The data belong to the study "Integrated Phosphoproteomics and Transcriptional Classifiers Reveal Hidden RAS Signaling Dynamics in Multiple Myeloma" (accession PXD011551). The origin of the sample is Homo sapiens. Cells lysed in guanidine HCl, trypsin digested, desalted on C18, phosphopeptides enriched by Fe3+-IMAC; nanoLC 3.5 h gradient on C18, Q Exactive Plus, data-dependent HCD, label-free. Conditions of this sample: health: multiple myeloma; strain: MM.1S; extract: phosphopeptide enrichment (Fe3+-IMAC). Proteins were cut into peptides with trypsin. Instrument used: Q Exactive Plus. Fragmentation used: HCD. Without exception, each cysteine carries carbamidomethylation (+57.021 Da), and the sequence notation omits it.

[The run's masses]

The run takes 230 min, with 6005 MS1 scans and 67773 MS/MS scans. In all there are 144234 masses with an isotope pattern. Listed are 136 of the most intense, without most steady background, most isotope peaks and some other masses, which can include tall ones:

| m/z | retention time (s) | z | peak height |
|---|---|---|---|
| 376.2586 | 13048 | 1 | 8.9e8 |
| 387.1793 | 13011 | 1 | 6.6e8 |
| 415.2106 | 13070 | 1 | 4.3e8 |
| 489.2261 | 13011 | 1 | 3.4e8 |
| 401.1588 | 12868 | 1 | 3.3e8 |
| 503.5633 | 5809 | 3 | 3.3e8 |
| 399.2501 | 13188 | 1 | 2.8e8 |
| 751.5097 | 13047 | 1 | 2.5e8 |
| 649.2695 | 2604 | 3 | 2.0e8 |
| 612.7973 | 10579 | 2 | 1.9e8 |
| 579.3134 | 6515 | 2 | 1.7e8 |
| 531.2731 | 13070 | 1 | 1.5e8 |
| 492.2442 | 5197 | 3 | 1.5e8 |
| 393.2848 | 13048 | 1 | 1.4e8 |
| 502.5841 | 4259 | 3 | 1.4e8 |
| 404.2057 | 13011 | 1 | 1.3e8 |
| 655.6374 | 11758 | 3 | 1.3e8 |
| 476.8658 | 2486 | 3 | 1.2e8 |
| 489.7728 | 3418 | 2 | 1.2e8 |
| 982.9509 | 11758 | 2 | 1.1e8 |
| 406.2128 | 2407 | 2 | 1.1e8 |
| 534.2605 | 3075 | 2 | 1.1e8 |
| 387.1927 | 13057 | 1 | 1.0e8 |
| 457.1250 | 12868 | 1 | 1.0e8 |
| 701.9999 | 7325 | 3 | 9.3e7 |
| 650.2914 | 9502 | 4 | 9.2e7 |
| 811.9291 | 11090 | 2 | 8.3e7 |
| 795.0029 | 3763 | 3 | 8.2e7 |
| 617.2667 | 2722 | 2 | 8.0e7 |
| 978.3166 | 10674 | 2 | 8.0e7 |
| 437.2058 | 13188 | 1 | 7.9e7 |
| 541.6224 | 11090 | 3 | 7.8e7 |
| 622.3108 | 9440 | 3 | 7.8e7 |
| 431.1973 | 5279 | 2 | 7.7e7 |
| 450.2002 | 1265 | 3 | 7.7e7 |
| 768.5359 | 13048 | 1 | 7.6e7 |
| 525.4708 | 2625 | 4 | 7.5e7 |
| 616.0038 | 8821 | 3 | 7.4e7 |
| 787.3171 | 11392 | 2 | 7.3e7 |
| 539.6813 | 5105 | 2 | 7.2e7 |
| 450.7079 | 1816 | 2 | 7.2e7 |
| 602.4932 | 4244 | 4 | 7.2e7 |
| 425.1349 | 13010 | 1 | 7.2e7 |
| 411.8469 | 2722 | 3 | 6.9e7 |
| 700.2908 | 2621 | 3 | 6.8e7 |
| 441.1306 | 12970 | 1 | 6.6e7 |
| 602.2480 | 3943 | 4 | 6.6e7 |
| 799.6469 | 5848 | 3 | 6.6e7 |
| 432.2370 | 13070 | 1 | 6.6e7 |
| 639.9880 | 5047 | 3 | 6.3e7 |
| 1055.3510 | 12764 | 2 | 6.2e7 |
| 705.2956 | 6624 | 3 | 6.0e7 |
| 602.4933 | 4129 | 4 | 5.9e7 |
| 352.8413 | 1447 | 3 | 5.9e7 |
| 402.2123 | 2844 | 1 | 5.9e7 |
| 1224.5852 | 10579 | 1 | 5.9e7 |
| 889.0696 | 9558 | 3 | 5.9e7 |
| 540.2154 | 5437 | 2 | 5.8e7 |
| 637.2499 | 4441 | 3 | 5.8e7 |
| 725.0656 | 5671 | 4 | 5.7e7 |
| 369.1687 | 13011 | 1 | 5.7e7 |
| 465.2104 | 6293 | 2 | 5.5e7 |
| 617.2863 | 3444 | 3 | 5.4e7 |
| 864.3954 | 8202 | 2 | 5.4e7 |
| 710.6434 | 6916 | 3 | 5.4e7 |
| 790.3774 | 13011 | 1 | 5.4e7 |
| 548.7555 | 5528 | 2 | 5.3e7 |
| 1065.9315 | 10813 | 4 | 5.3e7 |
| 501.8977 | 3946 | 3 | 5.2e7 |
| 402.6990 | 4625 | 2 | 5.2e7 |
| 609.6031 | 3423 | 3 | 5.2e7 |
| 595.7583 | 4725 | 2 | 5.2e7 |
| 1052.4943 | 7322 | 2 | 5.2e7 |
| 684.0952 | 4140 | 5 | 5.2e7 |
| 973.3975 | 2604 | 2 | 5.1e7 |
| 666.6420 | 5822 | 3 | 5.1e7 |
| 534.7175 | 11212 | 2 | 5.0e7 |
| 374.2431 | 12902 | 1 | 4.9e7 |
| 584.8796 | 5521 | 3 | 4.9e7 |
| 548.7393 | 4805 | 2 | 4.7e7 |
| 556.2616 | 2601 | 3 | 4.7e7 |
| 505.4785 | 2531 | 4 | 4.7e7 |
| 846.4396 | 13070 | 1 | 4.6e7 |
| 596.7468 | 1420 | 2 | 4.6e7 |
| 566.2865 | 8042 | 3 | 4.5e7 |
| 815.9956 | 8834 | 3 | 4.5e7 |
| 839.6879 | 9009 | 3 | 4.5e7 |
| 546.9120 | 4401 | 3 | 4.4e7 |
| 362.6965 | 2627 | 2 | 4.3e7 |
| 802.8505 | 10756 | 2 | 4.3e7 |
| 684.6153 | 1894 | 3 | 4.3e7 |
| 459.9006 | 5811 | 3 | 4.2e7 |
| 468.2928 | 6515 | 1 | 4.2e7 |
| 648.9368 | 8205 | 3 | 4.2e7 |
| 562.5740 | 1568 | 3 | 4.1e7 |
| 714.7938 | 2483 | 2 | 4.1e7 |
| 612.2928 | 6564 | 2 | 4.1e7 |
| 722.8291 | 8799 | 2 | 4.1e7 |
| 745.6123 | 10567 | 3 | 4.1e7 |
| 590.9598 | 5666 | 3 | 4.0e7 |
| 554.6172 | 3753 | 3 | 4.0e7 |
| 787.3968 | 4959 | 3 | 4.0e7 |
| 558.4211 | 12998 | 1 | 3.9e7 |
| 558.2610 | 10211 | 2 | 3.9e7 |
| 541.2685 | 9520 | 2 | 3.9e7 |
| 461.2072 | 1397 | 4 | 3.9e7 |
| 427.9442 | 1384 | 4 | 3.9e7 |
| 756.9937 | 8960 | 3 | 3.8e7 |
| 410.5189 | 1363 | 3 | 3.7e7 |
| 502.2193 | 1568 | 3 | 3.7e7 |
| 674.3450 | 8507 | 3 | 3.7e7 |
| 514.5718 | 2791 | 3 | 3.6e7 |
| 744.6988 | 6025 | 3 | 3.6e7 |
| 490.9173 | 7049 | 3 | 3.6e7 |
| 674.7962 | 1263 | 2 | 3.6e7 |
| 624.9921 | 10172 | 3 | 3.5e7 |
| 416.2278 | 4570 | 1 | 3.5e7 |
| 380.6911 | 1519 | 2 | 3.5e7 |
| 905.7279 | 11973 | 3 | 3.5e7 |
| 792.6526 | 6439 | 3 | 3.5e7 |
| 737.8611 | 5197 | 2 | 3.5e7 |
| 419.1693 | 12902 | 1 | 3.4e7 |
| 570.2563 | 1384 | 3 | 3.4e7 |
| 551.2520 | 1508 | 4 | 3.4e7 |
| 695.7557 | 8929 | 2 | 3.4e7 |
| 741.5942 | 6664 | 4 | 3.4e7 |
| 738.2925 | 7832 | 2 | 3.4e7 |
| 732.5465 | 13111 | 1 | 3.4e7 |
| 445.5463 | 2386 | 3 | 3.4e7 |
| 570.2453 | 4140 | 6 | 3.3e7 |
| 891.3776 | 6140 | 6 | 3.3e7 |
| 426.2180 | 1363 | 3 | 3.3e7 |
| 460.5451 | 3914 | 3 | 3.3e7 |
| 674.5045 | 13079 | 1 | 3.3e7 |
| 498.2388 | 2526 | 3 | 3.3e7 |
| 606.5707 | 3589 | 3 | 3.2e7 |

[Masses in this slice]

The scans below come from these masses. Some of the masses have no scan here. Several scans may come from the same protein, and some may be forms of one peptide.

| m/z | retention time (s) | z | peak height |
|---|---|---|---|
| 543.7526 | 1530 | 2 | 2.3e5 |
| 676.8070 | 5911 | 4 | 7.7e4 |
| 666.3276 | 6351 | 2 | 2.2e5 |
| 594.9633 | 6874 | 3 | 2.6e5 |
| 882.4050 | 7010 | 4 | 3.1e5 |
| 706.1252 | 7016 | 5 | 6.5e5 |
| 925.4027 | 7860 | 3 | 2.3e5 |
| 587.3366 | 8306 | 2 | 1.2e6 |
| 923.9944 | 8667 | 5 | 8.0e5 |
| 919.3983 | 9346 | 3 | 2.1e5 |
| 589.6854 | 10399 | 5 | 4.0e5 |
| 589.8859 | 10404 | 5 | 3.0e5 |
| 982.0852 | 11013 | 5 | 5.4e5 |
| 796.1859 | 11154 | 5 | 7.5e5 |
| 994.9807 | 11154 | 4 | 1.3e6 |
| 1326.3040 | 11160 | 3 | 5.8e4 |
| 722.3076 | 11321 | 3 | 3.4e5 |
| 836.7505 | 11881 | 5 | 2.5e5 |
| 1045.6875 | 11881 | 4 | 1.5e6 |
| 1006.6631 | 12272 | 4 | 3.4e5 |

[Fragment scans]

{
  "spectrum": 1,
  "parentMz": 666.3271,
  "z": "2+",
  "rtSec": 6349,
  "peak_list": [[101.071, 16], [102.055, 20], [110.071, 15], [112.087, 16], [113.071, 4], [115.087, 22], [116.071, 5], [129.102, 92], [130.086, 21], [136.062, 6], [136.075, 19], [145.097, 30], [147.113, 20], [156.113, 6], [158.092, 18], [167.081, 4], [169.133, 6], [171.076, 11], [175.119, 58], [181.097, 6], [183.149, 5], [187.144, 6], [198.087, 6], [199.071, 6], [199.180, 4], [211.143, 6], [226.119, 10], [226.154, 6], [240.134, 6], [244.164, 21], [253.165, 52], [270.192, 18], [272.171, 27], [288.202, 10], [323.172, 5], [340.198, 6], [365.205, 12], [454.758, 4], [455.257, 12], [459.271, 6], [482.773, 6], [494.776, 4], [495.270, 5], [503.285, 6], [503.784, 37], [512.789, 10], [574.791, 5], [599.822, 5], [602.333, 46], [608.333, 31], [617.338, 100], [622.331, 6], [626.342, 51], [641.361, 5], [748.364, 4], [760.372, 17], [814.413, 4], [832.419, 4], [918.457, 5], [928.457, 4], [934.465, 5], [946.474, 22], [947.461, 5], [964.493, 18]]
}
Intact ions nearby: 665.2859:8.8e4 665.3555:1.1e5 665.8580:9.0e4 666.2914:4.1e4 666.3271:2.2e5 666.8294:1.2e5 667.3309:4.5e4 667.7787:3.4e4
Peptide: LRSVSS(ph)YGNIR
Confidence: low, 55%
Other contenders: LRSVS(ph)SYGNIR - very low, 35%; LRS(ph)VSSYGNIR - very low, 10%
From: Regulatory-associated protein of mTOR (RPTOR, Q8N122)
Interpreted peaks, assuming the first: 175.119 y_1 +R, 288.202 y_2 +I, 459.271 y_4 +GN, 622.331 y_5 +Y, 270.192 b_2 +LR, 272.171 b_5 2+ +SVS, 158.092 y_1-NH3, 964.493 y_9-H3PO4, 253.165 b_2-NH3, 340.198 b_3-NH3, 832.419 b_8-H3PO4, 946.474 b_9-H3PO4, 617.338 parent-H3PO4 2+, 112.087 immonium R-NH3, 136.075 immonium Y

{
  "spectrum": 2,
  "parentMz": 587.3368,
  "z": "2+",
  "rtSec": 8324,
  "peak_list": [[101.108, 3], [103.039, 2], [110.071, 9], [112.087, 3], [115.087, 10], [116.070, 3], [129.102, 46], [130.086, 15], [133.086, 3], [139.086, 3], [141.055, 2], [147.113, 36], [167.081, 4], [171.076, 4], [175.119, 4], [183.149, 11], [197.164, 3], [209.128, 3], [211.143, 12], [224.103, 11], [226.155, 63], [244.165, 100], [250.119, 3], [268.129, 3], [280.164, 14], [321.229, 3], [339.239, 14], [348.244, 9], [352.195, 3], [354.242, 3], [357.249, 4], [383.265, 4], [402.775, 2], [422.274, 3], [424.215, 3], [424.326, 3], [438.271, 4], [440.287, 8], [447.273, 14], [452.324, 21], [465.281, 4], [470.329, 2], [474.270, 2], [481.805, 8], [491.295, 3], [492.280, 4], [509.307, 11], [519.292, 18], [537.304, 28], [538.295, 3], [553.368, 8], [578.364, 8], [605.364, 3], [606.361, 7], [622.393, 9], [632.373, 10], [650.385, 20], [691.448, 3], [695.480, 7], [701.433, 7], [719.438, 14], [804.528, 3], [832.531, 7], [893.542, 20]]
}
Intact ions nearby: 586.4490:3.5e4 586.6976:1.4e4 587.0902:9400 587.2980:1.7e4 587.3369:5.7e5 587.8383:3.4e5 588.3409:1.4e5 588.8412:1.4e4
Peptide: IPS(ph)TPKLIPK
Confidence: medium, 70%
Other contenders: IPST(ph)PKLIPK - very low, 25%
From: Echinoderm microtubule-associated protein-like 4 (EML4, Q9HC35)
Interpreted peaks, assuming the first: 147.113 y_1 +K, 244.165 y_2 +P, 357.249 y_3 +I, 470.329 y_4 +L, 695.480 y_6 +PK, 348.244 y_6 2+, 211.143 b_2 +IP, 129.102 y_1-H2O, 130.086 y_1-NH3, 226.155 y_2-H2O, 339.239 y_3-H2O, 452.324 y_4-H2O, 481.805 y_9-H3PO4 2+, 280.164 b_3-H3PO4, 606.361 b_6-H3PO4, 719.438 b_7-H3PO4, 832.531 b_8-H3PO4, 183.149 a_2, 440.287 int TPKL, 101.108 immonium K

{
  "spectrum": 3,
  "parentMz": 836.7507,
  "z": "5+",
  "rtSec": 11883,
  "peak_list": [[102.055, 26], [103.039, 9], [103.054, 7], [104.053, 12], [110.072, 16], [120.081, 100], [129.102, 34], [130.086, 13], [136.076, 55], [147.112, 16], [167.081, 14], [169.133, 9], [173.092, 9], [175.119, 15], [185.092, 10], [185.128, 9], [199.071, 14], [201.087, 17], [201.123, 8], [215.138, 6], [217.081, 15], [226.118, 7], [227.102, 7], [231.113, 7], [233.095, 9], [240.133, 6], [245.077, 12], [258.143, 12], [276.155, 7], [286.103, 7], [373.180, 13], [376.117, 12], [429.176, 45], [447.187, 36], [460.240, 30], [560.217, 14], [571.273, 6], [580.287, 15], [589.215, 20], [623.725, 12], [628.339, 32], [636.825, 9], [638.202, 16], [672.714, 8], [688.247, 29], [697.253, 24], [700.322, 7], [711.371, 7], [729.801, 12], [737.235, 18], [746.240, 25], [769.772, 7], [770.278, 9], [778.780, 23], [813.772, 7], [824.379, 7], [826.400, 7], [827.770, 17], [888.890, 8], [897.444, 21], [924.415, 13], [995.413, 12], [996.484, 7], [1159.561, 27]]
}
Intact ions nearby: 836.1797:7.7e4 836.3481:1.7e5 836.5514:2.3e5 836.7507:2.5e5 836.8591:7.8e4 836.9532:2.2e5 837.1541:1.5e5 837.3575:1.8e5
Peptide: RTDS(ph)THSS(ph)NESEYIFSSEIAEMEDIPSRTEEPSEK selected as M+2
Confidence: very low, 20%
Other contenders: RTDS(ph)THS(ph)SNESEYIFSSEIAEMEDIPSRTEEPSEK selected as M+2 - very low, 20%; RTDSTHS(ph)S(ph)NESEYIFSSEIAEMEDIPSRTEEPSEK selected as M+2 - very low, 15%; RTDS(ph)T(ph)HSSNESEYIFSSEIAEMEDIPSRTEEPSEK selected as M+2 - very low, 10%; something else - very low, 35%
From: Unconventional myosin-Va (MYO5A, Q9Y4I1), if the peptide is right
Interpreted peaks, assuming the first: 147.112 y_1 +K, 276.155 y_2 +E, 460.240 y_4 +PS, 1159.561 y_10, 580.287 y_10 2+, 636.825 y_11 2+ +I, 824.379 y_14 2+ +MED, 888.890 y_15 2+ +E, 924.415 y_16 2+ +A, 373.180 b_3 +RTD, 638.202 b_10 2+, 746.240 b_12 2+ +SE, 827.770 b_13 2+ +Y, 129.102 y_1-H2O, 130.086 y_1-NH3, 258.143 y_2-H2O, 173.092 y_3-H2O 2+, 571.273 y_5-H2O, 700.322 y_6-H2O, 589.215 b_10-H3PO4 2+, 672.714 b_11-H2O 2+, 697.253 b_12-H3PO4 2+, 737.235 b_12-H2O 2+, 778.780 b_13-H3PO4 2+, 167.081 int PS-H2O, 185.092 int PS, 185.128 int IA, 199.071 int TD-H2O, 201.087 int AE, 217.081 int TD, 227.102 int EP, 245.077 int ED, 376.117 int MED, 102.055 immonium E, 104.053 immonium M, 110.072 immonium H, 120.081 immonium F, 136.076 immonium Y

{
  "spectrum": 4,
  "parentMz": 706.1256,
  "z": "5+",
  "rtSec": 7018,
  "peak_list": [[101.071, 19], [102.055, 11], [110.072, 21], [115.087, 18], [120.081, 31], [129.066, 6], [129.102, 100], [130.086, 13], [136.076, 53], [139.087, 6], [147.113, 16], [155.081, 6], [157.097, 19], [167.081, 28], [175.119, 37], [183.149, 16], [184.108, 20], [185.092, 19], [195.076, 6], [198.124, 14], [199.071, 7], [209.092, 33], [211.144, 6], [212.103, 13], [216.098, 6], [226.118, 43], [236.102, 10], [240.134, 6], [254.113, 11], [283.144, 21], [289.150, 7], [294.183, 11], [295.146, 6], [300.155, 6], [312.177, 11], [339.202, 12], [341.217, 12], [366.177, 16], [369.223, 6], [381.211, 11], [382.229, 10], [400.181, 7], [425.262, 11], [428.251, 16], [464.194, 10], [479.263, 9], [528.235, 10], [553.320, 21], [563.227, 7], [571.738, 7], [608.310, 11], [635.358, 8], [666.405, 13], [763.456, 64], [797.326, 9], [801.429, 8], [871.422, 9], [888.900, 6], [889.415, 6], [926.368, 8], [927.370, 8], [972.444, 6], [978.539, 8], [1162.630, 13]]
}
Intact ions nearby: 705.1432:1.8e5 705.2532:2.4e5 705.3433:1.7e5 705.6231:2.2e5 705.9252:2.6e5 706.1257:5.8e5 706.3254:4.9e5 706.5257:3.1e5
Peptide: KEESHSNDQSPQIRAS(ph)PS(ph)PQPSSQPLQIHR selected as M+1
Confidence: low, 50%
Other contenders: KEESHSNDQS(ph)PQIRAS(ph)PSPQPSSQPLQIHR selected as M+1 - very low, 20%; KEESHSNDQS(ph)PQIRASPS(ph)PQPSSQPLQIHR selected as M+1 - very low, 15%; something else - very low, 15%
From: Echinoderm microtubule-associated protein-like 4 (EML4, Q9HC35)
Interpreted peaks, assuming the first: 175.119 y_1 +R, 312.177 y_2 +H, 425.262 y_3 +I, 553.320 y_4 +Q, 666.405 y_5 +L, 763.456 y_6 +P, 382.229 y_6 2+, 978.539 y_8 +SQ, 1162.630 y_10 +PS, 972.444 y_25 3+, 464.194 b_8 2+, 571.738 b_10 2+ +QS, 240.134 b_2-H2O, 185.092 b_3-H2O 2+, 563.227 b_10-NH3 2+, 339.202 int PQI, 400.181 int QPSS, 101.071 immonium Q, 102.055 immonium E, 110.072 immonium H

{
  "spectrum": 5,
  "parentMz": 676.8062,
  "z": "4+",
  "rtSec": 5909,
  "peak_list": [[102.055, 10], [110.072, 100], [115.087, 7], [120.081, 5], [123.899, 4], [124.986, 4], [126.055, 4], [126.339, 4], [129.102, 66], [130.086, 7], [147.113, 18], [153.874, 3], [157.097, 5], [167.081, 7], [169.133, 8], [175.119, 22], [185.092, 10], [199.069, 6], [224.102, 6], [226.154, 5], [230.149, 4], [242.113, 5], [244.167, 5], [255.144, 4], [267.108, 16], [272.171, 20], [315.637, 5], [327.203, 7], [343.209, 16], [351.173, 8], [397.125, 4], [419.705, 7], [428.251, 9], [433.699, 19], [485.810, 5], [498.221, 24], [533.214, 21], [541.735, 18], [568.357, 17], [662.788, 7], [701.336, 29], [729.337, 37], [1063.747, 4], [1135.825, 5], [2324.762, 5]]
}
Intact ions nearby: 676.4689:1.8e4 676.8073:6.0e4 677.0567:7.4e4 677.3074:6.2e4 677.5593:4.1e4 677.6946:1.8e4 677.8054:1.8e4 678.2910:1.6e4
Peptide: DRTCPVHESPSGIDTSETS(ph)PKAPR
Confidence: low, 55%
Other contenders: DRTCPVHESPS(ph)GIDTSETSPKAPR - very low, 10%; DRTCPVHESPSGIDTS(ph)ETSPKAPR - very low, 10%; DRTCPVHESPSGIDT(ph)SETSPKAPR - very low, 5%; something else - very low, 20%
From: GON-4-like protein (GON4L, Q3T8J9), if the peptide is right
Interpreted peaks, assuming the first: 175.119 y_1 +R, 272.171 y_2 +P, 343.209 y_3 +A, 568.357 y_5 +PK, 533.214 b_4, 267.108 b_4 2+, 315.637 b_5 2+ +P, 729.337 b_6 +V, 433.699 b_7 2+ +H, 498.221 b_8 2+ +E, 541.735 b_9 2+ +S, 255.144 y_2-NH3, 701.336 a_6, 157.097 int SP-CO, 167.081 int SP-H2O, 185.092 int SP, 224.102 int PSG-H2O, 226.154 int PK, 242.113 int PSG, 102.055 immonium E, 110.072 immonium H

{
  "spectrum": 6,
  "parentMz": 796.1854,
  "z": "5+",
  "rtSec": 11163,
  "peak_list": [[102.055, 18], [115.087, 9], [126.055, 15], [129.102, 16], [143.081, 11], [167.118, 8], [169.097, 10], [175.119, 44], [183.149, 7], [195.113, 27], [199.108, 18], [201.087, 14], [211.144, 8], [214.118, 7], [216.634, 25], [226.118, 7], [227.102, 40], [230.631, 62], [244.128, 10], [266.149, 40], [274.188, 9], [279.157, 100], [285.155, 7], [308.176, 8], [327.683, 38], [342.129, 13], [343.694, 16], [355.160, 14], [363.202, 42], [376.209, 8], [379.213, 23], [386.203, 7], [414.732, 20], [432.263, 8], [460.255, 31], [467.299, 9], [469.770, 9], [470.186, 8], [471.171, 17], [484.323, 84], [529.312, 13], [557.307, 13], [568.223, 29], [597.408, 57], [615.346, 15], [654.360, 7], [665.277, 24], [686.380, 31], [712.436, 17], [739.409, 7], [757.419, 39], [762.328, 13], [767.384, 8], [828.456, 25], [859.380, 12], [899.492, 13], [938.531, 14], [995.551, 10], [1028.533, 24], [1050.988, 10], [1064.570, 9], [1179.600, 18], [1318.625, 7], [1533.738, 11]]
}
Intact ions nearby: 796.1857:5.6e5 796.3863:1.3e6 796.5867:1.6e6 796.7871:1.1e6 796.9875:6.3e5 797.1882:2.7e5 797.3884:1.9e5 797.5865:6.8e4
Peptide: KTAATAAAAAAEPPAPPPPPPPEEDPEQDS(ph)GPEDLPLVR
Confidence: fairly high, 90%
Other contenders: nothing close
From: Retinoblastoma-associated protein (RB1, P06400)
Interpreted peaks: 175.119 y_1 +R, 274.188 y_2 +V, 484.323 y_4 +PL, 597.408 y_5 +L, 712.436 y_6 +D, 938.531 y_8 +PE, 469.770 y_8 2+, 995.551 y_9 +G, 615.346 b_7, 308.176 b_7 2+, 686.380 b_8 +A, 343.694 b_8 2+, 757.419 b_9 +A, 379.213 b_9 2+, 828.456 b_10 +A, 414.732 b_10 2+, 899.492 b_11 +A, 1028.533 b_12 +E, 467.299 y_4-NH3, 1064.570 y_10-H3PO4, 1179.600 y_11-H3PO4, 1533.738 y_14-H3PO4, 767.384 y_14-H3PO4 2+, 1050.988 y_19-H3PO4 2+, 739.409 b_9-H2O, 115.087 int AA-CO, 143.081 int AA, 167.118 int PP-CO, 169.097 int PA, 183.149 int LP-CO, 195.113 int PP, 199.108 int EP-CO, 201.087 int AE, 211.144 int LP, 214.118 int AAA, 226.118 int TAA-H2O, 227.102 int EP, 244.128 int TAA, 266.149 int PPA, 285.155 int AAAA, 342.129 int EDP, 355.160 int PEQ, 363.202 int PPAP, 460.255 int PPAPP, 470.186 int DPEQ, 471.171 int PEED, 557.307 int PPAPPP, 568.223 int PPEED, 665.277 int PPPEED, 102.055 immonium E

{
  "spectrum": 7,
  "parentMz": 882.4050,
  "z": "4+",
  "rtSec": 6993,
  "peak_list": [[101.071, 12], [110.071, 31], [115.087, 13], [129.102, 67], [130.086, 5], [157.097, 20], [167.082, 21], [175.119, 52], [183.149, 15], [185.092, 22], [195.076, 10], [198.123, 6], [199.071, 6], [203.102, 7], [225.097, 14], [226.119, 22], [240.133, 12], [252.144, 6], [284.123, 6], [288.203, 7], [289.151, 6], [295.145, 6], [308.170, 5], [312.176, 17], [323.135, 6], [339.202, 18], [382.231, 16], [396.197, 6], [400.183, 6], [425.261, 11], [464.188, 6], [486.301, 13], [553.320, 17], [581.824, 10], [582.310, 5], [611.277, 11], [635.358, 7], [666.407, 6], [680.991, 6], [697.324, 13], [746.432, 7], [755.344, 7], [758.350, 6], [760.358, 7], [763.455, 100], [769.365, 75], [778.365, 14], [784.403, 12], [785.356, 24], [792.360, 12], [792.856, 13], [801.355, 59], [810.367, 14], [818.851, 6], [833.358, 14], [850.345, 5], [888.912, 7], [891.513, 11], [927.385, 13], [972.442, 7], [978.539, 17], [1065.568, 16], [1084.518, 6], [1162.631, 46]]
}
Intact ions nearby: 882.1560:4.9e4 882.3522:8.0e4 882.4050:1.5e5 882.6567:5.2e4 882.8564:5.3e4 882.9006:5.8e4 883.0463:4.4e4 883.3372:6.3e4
Peptide: KEESHSNDQS(ph)PQIRASPS(ph)PQPSSQPLQIHR selected as M+1
Confidence: low, 55%
Other contenders: KEESHSNDQSPQIRAS(ph)PS(ph)PQPSSQPLQIHR selected as M+1 - very low, 25%; KEESHSNDQS(ph)PQIRAS(ph)PSPQPSSQPLQIHR selected as M+1 - very low, 5%
From: Echinoderm microtubule-associated protein-like 4 (EML4, Q9HC35)
Interpreted peaks, assuming the first: 175.119 y_1 +R, 312.176 y_2 +H, 425.261 y_3 +I, 553.320 y_4 +Q, 666.407 y_5 +L, 763.455 y_6 +P, 382.231 y_6 2+, 891.513 y_7 +Q, 978.539 y_8 +S, 1065.568 y_9 +S, 1162.631 y_10 +P, 581.824 y_10 2+, 972.442 y_25 3+, 611.277 b_5, 927.385 b_8 +SND, 464.188 b_8 2+, 746.432 y_6-NH3, 769.365 y_13-NH3 2+, 240.133 b_2-H2O, 185.092 b_3-H2O 2+, 888.912 b_16-H3PO4 2+, 198.123 int PQ-CO, 225.097 int SH, 226.119 int PQ, 339.202 int PQI, 400.183 int QPSS, 101.071 immonium Q, 110.071 immonium H

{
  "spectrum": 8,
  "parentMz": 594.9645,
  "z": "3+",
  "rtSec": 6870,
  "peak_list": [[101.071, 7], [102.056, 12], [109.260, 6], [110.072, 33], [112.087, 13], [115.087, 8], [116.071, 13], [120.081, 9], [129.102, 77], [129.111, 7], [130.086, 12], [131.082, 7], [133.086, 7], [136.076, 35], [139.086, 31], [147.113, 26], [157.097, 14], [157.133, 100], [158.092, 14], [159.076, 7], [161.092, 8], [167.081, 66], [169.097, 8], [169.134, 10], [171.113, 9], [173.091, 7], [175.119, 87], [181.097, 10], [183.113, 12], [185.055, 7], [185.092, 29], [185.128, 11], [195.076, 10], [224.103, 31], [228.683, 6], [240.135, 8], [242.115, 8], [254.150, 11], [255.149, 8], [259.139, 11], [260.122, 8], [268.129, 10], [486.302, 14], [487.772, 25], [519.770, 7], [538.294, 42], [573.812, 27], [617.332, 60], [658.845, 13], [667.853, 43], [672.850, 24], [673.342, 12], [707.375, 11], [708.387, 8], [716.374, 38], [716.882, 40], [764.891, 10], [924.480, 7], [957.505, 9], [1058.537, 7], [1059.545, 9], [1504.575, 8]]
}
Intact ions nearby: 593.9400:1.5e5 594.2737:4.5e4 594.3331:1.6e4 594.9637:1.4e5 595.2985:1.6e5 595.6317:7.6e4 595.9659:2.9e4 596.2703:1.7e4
Peptide: AIS(ph)PTSATSSGRTPLTR
Confidence: high, 99%
Other contenders: nothing close
From: Unconventional myosin-Va (MYO5A, Q9Y4I1)
Interpreted peaks: 175.119 y_1 +R, 486.302 y_4 +PLT, 487.772 y_9 2+, 538.294 y_10 2+ +T, 573.812 y_11 2+ +A, 617.332 y_12 2+ +S, 667.853 y_13 2+ +T, 716.374 y_14 2+ +P, 185.128 b_2 +AI, 158.092 y_1-NH3, 259.139 y_2-NH3, 957.505 y_9-NH3, 658.845 y_13-H2O 2+, 707.375 y_14-H2O 2+, 254.150 b_3-H3PO4, 157.133 a_2, 131.082 int SA-CO, 159.076 int SA, 173.091 int AT, 242.115 int TSA-H2O, 260.122 int TSA, 112.087 immonium R-NH3, 716.882 y_14 2+ isotope

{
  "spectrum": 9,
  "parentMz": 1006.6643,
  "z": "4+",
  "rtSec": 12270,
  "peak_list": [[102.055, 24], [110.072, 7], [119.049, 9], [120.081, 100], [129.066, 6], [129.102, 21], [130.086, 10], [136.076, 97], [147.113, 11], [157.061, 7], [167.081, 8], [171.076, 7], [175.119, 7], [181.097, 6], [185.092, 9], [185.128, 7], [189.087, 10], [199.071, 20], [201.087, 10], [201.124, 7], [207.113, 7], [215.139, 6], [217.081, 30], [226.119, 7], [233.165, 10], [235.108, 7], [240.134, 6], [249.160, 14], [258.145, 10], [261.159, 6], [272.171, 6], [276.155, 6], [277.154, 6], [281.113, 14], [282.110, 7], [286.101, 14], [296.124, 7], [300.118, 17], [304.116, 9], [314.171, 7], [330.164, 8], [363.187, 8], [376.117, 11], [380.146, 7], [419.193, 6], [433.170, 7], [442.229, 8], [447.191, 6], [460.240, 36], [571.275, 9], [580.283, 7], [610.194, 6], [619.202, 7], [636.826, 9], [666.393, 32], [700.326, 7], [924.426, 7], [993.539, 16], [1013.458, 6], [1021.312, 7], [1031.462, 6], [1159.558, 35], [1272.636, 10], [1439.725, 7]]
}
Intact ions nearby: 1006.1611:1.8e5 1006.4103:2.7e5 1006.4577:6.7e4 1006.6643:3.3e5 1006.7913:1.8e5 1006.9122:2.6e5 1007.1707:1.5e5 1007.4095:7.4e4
Peptide: TDSTHS(ph)S(ph)NESEYIFSSEIAEMEDIPSRTEEPSEK selected as M+2
Confidence: very low, 20%
Other contenders: TDSTHS(ph)SNES(ph)EYIFSSEIAEMEDIPSRTEEPSEK selected as M+2 - very low, 10%; TDSTHSS(ph)NES(ph)EYIFSSEIAEMEDIPSRTEEPSEK selected as M+2 - very low, 10%; TDS(ph)THSS(ph)NESEYIFSSEIAEMEDIPSRTEEPSEK selected as M+2 - very low, 5%; something else - low, 55%
From: Unconventional myosin-Va (MYO5A, Q9Y4I1), if the peptide is right
Interpreted peaks, assuming the first: 147.113 y_1 +K, 276.155 y_2 +E, 363.187 y_3 +S, 460.240 y_4 +P, 1159.558 y_10, 580.283 y_10 2+, 1272.636 y_11 +I, 636.826 y_11 2+, 924.426 y_16 2+, 217.081 b_2 +TD, 304.116 b_3 +S, 129.102 y_1-H2O, 130.086 y_1-NH3, 258.145 y_2-H2O, 442.229 y_4-H2O, 571.275 y_5-H2O, 199.071 b_2-H2O, 286.101 b_3-H2O, 619.202 b_11-H3PO4 2+, 189.087 a_2, 167.081 int PS-H2O, 185.092 int PS, 185.128 int IA, 201.087 int AE, 207.113 int FS-CO, 233.165 int IF-CO, 235.108 int FS, 249.160 int YI-CO, 261.159 int IF, 277.154 int YI, 314.171 int EIA, 330.164 int SEI, 376.117 int MED, 380.146 int SEY, 700.326 int PSRTEE, 102.055 immonium E, 110.072 immonium H, 120.081 immonium F, 136.076 immonium Y

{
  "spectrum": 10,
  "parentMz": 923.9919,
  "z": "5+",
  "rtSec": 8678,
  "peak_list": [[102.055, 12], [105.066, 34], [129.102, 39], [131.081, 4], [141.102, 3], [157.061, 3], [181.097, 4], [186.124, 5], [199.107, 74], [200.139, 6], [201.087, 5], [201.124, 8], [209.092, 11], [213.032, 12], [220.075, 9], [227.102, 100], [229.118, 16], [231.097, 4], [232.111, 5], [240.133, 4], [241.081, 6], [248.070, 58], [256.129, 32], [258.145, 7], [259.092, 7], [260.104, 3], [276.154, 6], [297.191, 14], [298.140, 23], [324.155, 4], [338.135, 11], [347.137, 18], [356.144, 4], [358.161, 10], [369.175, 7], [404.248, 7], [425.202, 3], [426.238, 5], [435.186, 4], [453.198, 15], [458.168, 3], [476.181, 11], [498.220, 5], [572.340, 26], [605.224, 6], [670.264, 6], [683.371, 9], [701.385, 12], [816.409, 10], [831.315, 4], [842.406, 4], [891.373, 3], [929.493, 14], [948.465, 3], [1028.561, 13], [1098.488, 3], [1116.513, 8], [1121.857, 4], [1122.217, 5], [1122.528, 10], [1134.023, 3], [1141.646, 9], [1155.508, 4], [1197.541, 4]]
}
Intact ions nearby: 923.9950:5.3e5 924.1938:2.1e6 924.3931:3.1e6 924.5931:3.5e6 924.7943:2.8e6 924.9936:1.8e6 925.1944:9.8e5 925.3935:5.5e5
Peptide: unknown

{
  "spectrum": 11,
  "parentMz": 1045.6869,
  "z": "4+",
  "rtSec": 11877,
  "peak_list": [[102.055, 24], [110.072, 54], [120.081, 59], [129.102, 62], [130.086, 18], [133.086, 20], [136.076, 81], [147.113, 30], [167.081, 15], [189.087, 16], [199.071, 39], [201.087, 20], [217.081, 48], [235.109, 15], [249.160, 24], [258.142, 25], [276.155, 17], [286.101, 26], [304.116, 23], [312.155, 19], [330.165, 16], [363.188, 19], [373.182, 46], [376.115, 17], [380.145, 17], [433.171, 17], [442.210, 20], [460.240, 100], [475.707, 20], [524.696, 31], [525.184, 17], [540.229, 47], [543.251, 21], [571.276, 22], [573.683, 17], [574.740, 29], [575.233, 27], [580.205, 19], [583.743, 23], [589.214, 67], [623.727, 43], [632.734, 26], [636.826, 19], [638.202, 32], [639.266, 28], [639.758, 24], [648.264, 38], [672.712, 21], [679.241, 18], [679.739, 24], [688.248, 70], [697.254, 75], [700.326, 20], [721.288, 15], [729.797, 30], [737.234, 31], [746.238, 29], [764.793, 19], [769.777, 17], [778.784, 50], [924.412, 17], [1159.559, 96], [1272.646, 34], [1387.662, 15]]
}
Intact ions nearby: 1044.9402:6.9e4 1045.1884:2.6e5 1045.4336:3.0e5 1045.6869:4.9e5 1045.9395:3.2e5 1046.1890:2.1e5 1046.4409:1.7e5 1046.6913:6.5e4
Peptide: RTDS(ph)THS(ph)SNESEYIFSSEIAEMEDIPSRTEEPSEK selected as M+2
Confidence: very low, 35%
Other contenders: RTDS(ph)THSS(ph)NESEYIFSSEIAEMEDIPSRTEEPSEK selected as M+2 - very low, 25%; RTDST(ph)HS(ph)SNESEYIFSSEIAEMEDIPSRTEEPSEK selected as M+2 - very low, 10%; RTDST(ph)HSS(ph)NESEYIFSSEIAEMEDIPSRTEEPSEK selected as M+2 - very low, 5%; something else - very low, 25%
From: Unconventional myosin-Va (MYO5A, Q9Y4I1), if the peptide is right
Interpreted peaks, assuming the first: 147.113 y_1 +K, 276.155 y_2 +E, 363.188 y_3 +S, 460.240 y_4 +P, 1159.559 y_10, 1272.646 y_11 +I, 636.826 y_11 2+, 1387.662 y_12 +D, 924.412 y_16 2+, 373.182 b_3 +RTD, 573.683 b_9 2+, 638.202 b_10 2+ +E, 746.238 b_12 2+ +SE, 129.102 y_1-H2O, 130.086 y_1-NH3, 258.142 y_2-H2O, 571.276 y_5-H2O, 442.210 b_4-H3PO4, 543.251 b_5-H3PO4, 524.696 b_9-H3PO4 2+, 589.214 b_10-H3PO4 2+, 632.734 b_11-H3PO4 2+, 672.712 b_11-H2O 2+, 697.254 b_12-H3PO4 2+, 737.234 b_12-H2O 2+, 778.784 b_13-H3PO4 2+, 189.087 int TD-CO, 199.071 int TD-H2O, 201.087 int AE, 217.081 int TD, 235.109 int FS, 286.101 int SSE-H2O, 304.116 int SSE, 312.155 int SEI-H2O, 330.165 int SEI, 376.115 int MED, 380.145 int SEY, 700.326 int PSRTEE, 102.055 immonium E, 110.072 immonium H, 120.081 immonium F, 136.076 immonium Y

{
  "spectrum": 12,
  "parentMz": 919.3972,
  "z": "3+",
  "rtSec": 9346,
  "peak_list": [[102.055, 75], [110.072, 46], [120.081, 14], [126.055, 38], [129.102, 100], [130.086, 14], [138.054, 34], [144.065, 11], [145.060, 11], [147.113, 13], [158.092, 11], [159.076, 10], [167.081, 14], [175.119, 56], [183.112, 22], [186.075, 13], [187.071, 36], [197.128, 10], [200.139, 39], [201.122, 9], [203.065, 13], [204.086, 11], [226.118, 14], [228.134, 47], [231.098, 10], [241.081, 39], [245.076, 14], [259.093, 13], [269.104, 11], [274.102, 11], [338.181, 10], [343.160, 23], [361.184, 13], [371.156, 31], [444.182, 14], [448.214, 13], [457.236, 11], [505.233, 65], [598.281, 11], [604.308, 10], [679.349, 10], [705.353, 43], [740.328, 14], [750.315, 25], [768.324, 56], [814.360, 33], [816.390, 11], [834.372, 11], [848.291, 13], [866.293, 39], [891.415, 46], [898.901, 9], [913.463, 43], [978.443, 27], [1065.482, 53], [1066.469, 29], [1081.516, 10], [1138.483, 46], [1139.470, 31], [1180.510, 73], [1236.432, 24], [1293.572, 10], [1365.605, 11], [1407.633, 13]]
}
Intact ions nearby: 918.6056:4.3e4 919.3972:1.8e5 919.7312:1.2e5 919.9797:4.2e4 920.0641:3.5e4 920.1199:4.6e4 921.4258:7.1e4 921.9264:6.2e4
Peptide: (pyro)-QT(ph)SNRSEPSGEINIDSSGETVGSGER
Confidence: low, 55%
Other contenders: (pyro)-QTS(ph)NRSEPSGEINIDSSGETVGSGER - very low, 35%; (pyro)-QTSNRS(ph)EPSGEINIDSSGETVGSGER - very low, 10%
From: Condensin-2 complex subunit D3 (NCAPD3, P42695)
Interpreted peaks, assuming the first: 175.119 y_1 +R, 361.184 y_3 +GE, 448.214 y_4 +S, 505.233 y_5 +G, 604.308 y_6 +V, 705.353 y_7 +T, 891.415 y_9 +GE, 978.443 y_10 +S, 1065.482 y_11 +S, 1180.510 y_12 +D, 1293.572 y_13 +I, 1407.633 y_14 +N, 866.293 b_7, 1236.432 b_11, 158.092 y_1-NH3, 816.390 y_8-H2O, 768.324 b_7-H3PO4, 848.291 b_7-H2O, 1138.483 b_11-H3PO4, 1365.605 b_13-H3PO4, 274.102 int SGE, 343.160 int NID, 371.156 int EPSG, 598.281 int PSGEIN, 102.055 immonium E

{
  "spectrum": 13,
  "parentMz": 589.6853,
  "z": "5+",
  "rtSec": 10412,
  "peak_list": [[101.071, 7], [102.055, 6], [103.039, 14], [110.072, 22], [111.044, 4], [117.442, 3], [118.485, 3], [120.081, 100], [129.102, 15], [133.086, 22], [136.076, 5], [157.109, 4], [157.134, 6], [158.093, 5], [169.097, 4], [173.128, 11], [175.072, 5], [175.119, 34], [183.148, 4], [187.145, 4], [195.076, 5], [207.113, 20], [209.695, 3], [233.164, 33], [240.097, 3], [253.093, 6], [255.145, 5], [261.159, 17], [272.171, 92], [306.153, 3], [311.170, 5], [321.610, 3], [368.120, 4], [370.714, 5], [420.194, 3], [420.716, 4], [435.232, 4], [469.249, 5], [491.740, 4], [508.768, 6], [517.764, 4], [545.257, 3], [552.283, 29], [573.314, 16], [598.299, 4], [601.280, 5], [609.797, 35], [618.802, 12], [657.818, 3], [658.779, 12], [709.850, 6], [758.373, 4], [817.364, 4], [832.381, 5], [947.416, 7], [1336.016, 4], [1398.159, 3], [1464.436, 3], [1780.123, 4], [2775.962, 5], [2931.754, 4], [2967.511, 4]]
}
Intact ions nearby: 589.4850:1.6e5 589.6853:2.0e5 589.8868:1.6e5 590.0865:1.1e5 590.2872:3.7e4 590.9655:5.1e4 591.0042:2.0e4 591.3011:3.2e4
Peptide: LFLDHDKTLQTDSIDSFETQRT(ph)PR selected as M+1
Confidence: medium, 80%
Other contenders: LFLDHDKTLQTDSIDSFET(ph)QRTPR selected as M+1 - very low, 10%
From: Retinoblastoma-associated protein (RB1, P06400)
Interpreted peaks, assuming the first: 175.119 y_1 +R, 272.171 y_2 +P, 601.280 y_9 2+, 658.779 y_10 2+ +D, 261.159 b_2 +LF, 435.232 b_7 2+, 157.109 y_1-H2O, 158.093 y_1-NH3, 255.145 y_2-NH3, 370.714 y_6-H3PO4 2+, 508.768 y_8-H3PO4 2+, 552.283 y_9-H3PO4 2+, 609.797 y_10-H3PO4 2+, 709.850 y_12-H3PO4 2+, 233.164 a_2, 253.093 int DH, 368.120 int DHD, 101.071 immonium Q, 102.055 immonium E, 110.072 immonium H, 120.081 immonium F

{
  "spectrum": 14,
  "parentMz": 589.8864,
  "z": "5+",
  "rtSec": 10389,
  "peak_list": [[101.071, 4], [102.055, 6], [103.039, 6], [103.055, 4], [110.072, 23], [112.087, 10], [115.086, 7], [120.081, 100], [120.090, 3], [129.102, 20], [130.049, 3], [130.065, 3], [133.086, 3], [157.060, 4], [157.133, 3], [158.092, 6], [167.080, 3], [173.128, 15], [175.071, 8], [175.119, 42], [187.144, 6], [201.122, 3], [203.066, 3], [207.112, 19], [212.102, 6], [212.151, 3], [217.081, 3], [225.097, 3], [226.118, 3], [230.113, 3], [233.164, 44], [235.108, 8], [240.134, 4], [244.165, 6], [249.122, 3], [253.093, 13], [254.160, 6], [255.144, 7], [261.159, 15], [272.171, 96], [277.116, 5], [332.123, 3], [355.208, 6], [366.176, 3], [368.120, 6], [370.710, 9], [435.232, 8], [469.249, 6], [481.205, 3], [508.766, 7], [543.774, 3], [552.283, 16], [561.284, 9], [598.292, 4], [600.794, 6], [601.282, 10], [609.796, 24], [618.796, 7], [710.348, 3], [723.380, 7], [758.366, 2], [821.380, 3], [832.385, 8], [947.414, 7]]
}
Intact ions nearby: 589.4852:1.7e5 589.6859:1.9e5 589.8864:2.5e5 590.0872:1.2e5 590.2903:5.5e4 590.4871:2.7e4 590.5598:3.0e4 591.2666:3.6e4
Peptide: LFLDHDKTLQTDSIDSFETQRT(ph)PR selected as M+2
Confidence: low, 60%
Other contenders: something else - low, 40%
From: Retinoblastoma-associated protein (RB1, P06400), if the peptide is right
Interpreted peaks: 175.119 y_1 +R, 272.171 y_2 +P, 601.282 y_9 2+, 261.159 b_2 +LF, 435.232 b_7 2+, 158.092 y_1-NH3, 254.160 y_2-H2O, 255.144 y_2-NH3, 355.208 y_3-H3PO4, 821.380 y_6-NH3, 370.710 y_6-H3PO4 2+, 508.766 y_8-H3PO4 2+, 552.283 y_9-H3PO4 2+, 609.796 y_10-H3PO4 2+, 233.164 a_2, 173.128 int SI-CO, 175.071 int DS-CO, 201.122 int SI, 203.066 int DS, 207.112 int SF-CO, 212.102 int QT-H2O, 217.081 int TD, 225.097 int DH-CO, 230.113 int QT, 235.108 int SF, 249.122 int FE-CO, 253.093 int DH, 277.116 int FE, 366.176 int LDH, 368.120 int DHD, 481.205 int LDHD, 101.071 immonium Q, 102.055 immonium E, 110.072 immonium H, 112.087 immonium R-NH3, 120.081 immonium F

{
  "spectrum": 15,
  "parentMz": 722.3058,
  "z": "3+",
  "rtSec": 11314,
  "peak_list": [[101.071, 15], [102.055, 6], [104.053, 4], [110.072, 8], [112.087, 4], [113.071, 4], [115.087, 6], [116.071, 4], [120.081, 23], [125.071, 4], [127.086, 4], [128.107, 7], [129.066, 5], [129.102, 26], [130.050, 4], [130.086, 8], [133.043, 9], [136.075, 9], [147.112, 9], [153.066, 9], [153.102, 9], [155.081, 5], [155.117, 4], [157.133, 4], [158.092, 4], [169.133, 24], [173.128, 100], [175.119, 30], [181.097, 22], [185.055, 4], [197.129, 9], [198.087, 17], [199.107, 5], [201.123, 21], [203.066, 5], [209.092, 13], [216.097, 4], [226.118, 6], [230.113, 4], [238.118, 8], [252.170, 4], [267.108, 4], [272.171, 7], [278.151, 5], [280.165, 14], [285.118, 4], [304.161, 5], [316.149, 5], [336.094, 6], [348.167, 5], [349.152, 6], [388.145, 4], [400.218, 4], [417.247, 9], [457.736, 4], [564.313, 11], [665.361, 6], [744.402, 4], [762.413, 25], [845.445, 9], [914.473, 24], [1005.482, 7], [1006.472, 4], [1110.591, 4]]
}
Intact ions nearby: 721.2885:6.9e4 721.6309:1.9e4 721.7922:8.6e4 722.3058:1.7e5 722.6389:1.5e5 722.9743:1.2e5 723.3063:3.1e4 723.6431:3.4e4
Peptide: TVDSQGPT(ph)PVCT(ph)PTFLER
Confidence: medium, 80%
Other contenders: TVDS(ph)QGPTPVCT(ph)PTFLER - very low, 20%
From: MKI67 FHA domain-interacting nucleolar phosphoprotein (NIFK, Q9BYG3)
Interpreted peaks, assuming the first: 175.119 y_1 +R, 304.161 y_2 +E, 417.247 y_3 +L, 564.313 y_4 +F, 665.361 y_5 +T, 762.413 y_6 +P, 201.123 b_2 +TV, 316.149 b_3 +D, 158.092 y_1-NH3, 400.218 y_3-NH3, 744.402 y_6-H2O, 845.445 y_7-H3PO4, 1005.482 y_8-H3PO4, 173.128 a_2, 127.086 int GP-CO, 155.081 int GP, 169.133 int PV-CO, 181.097 int PT-H2O, 185.055 int DS-H2O, 197.129 int PV, 198.087 int SQ-H2O, 199.107 int PT, 203.066 int DS, 216.097 int SQ, 336.094 int GPT(ph), 388.145 int DSQG, 101.071 immonium Q, 102.055 immonium E, 112.087 immonium R-NH3, 120.081 immonium F, 133.043 immonium C(cam)

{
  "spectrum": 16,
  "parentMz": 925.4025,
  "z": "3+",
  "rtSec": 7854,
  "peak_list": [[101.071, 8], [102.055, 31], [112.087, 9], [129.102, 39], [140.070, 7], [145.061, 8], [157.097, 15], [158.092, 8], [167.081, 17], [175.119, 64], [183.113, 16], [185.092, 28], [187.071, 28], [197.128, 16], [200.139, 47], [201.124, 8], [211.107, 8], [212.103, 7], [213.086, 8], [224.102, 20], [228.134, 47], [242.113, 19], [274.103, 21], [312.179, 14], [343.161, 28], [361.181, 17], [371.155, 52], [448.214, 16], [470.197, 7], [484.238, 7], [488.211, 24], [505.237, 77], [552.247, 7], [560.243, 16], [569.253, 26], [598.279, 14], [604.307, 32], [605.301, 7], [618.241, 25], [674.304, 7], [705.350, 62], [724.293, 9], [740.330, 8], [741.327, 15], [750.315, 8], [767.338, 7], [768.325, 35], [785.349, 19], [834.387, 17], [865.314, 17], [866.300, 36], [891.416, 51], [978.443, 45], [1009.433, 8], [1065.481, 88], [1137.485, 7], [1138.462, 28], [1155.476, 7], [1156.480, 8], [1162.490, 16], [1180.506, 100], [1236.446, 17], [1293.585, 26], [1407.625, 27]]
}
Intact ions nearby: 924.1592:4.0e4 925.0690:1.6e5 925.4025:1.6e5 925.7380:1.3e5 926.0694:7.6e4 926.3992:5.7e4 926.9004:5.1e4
Peptide: QTS(ph)NRSEPSGEINIDSSGETVGSGER selected as M+1
Confidence: medium, 65%
Other contenders: QTSNRS(ph)EPSGEINIDSSGETVGSGER selected as M+1 - very low, 25%; QT(ph)SNRSEPSGEINIDSSGETVGSGER selected as M+1 - very low, 10%
From: Condensin-2 complex subunit D3 (NCAPD3, P42695)
Interpreted peaks, assuming the first: 175.119 y_1 +R, 361.181 y_3 +GE, 448.214 y_4 +S, 505.237 y_5 +G, 604.307 y_6 +V, 705.350 y_7 +T, 834.387 y_8 +E, 891.416 y_9 +G, 978.443 y_10 +S, 1065.481 y_11 +S, 1180.506 y_12 +D, 1293.585 y_13 +I, 1407.625 y_14 +N, 158.092 y_1-NH3, 488.211 y_5-NH3, 1162.490 y_12-H2O, 212.103 b_2-H2O, 213.086 b_2-NH3, 785.349 b_7-H3PO4, 865.314 b_7-H2O, 866.300 b_7-NH3, 1236.446 b_11-NH3, 618.241 b_11-H2O 2+, 101.071 a_1, 129.102 int VG-CO, 145.061 int SG, 157.097 int VG, 167.081 int PS-H2O, 183.113 int TV-H2O, 185.092 int PS, 187.071 int GE, 200.139 int IN-CO, 201.124 int TV, 224.102 int PSG-H2O, 228.134 int IN, 242.113 int PSG, 274.103 int SGE, 343.161 int NID, 371.155 int EPSG, 484.238 int PSGEI, 598.279 int PSGEIN, 102.055 immonium E, 112.087 immonium R-NH3

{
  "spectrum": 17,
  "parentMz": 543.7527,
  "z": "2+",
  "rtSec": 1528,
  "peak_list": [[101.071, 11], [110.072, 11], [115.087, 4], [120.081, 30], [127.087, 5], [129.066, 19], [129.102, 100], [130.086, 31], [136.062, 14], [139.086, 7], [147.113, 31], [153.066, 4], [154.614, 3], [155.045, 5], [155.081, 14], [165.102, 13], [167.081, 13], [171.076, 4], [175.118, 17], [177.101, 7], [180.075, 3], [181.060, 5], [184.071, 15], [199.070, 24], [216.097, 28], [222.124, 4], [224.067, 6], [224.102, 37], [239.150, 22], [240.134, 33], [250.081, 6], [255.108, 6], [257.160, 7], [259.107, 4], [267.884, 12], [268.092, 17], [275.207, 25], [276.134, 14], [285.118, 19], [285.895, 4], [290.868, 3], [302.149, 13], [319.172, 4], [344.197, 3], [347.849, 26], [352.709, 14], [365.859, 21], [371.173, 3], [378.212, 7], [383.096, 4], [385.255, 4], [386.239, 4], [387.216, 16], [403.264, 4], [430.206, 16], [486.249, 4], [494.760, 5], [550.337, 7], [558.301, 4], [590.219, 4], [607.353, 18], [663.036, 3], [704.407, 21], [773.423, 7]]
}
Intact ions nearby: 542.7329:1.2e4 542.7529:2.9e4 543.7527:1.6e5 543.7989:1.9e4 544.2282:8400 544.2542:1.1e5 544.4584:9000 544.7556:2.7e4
Peptide: TNS(ph)PGFQKK
Confidence: high, 99%
Other contenders: nothing close
From: RNA-binding protein 26 (RBM26, Q5T8P6)
Interpreted peaks: 147.113 y_1 +K, 275.207 y_2 +K, 403.264 y_3 +Q, 550.337 y_4 +F, 607.353 y_5 +G, 704.407 y_6 +P, 352.709 y_6 2+, 216.097 b_2 +TN, 383.096 b_3 +S(ph), 129.102 y_1-H2O, 130.086 y_1-NH3, 385.255 y_3-H2O, 386.239 y_3-NH3, 344.197 y_6-NH3 2+, 773.423 y_7-H3PO4, 387.216 y_7-H3PO4 2+, 199.070 b_2-NH3, 285.118 b_3-H3PO4, 494.760 parent-H3PO4 2+, 302.149 int PGF, 430.206 int PGFQ, 558.301 int PGFQK, 101.071 immonium Q, 120.081 immonium F

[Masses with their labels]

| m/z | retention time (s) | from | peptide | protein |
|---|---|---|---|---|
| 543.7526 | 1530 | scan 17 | TNS(ph)PGFQKK | RBM26 |
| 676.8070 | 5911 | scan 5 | DRTCPVHESPSGIDTSETS(ph)PKAPR (uncertain) | GON4L, if the peptide is right |
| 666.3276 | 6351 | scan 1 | LRSVSS(ph)YGNIR (site uncertain) | RPTOR |
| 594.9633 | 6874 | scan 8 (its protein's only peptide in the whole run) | AIS(ph)PTSATSSGRTPLTR | MYO5A (rests on one peptide) |
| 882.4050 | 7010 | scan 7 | KEESHSNDQS(ph)PQIRASPS(ph)PQPSSQPLQIHR selected as M+1 (site uncertain) | EML4 |
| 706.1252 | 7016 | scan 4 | KEESHSNDQSPQIRAS(ph)PS(ph)PQPSSQPLQIHR selected as M+1 (site uncertain) | EML4 |
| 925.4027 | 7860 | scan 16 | QTS(ph)NRSEPSGEINIDSSGETVGSGER selected as M+1 (site uncertain) | NCAPD3 |
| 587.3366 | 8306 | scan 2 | IPS(ph)TPKLIPK (site uncertain) | EML4 |
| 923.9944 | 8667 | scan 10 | no label | - |
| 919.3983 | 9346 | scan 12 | (pyro)-QT(ph)SNRSEPSGEINIDSSGETVGSGER (site uncertain) | NCAPD3 |
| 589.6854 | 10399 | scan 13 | LFLDHDKTLQTDSIDSFETQRT(ph)PR selected as M+1 (site uncertain) | RB1 |
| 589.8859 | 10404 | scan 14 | LFLDHDKTLQTDSIDSFETQRT(ph)PR selected as M+2 (uncertain) | RB1, if the peptide is right |
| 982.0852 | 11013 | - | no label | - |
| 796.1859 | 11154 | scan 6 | KTAATAAAAAAEPPAPPPPPPPEEDPEQDS(ph)GPEDLPLVR | RB1 |
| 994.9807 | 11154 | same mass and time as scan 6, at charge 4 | KTAATAAAAAAEPPAPPPPPPPEEDPEQDS(ph)GPEDLPLVR | RB1 |
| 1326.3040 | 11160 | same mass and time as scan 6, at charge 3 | KTAATAAAAAAEPPAPPPPPPPEEDPEQDS(ph)GPEDLPLVR | RB1 |
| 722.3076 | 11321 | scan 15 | TVDSQGPT(ph)PVCT(ph)PTFLER (site uncertain) | NIFK |
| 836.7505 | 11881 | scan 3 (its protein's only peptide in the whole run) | RTDS(ph)THSS(ph)NESEYIFSSEIAEMEDIPSRTEEPSEK selected as M+2 (only a guess) | MYO5A, if the peptide is right (rests on one peptide) |
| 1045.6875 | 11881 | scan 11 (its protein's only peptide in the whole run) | RTDS(ph)THS(ph)SNESEYIFSSEIAEMEDIPSRTEEPSEK selected as M+2 (only a guess) | MYO5A, if the peptide is right (rests on one peptide) |
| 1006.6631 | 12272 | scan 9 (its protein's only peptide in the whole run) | TDSTHS(ph)S(ph)NESEYIFSSEIAEMEDIPSRTEEPSEK selected as M+2 (only a guess) | MYO5A, if the peptide is right (rests on one peptide) |

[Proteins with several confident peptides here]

- Scans 2, 4 and 7: 2 peptides of Echinoderm microtubule-associated protein-like 4 (EML4, Q9HC35). These scans cover residues 129-158 and 198-207 of its 981 residues.
- Scans 6 and 13: 2 peptides of Retinoblastoma-associated protein (RB1, P06400). These scans cover residues 8-46 and 335-358 of its 928 residues. Scan 14 may belong here too.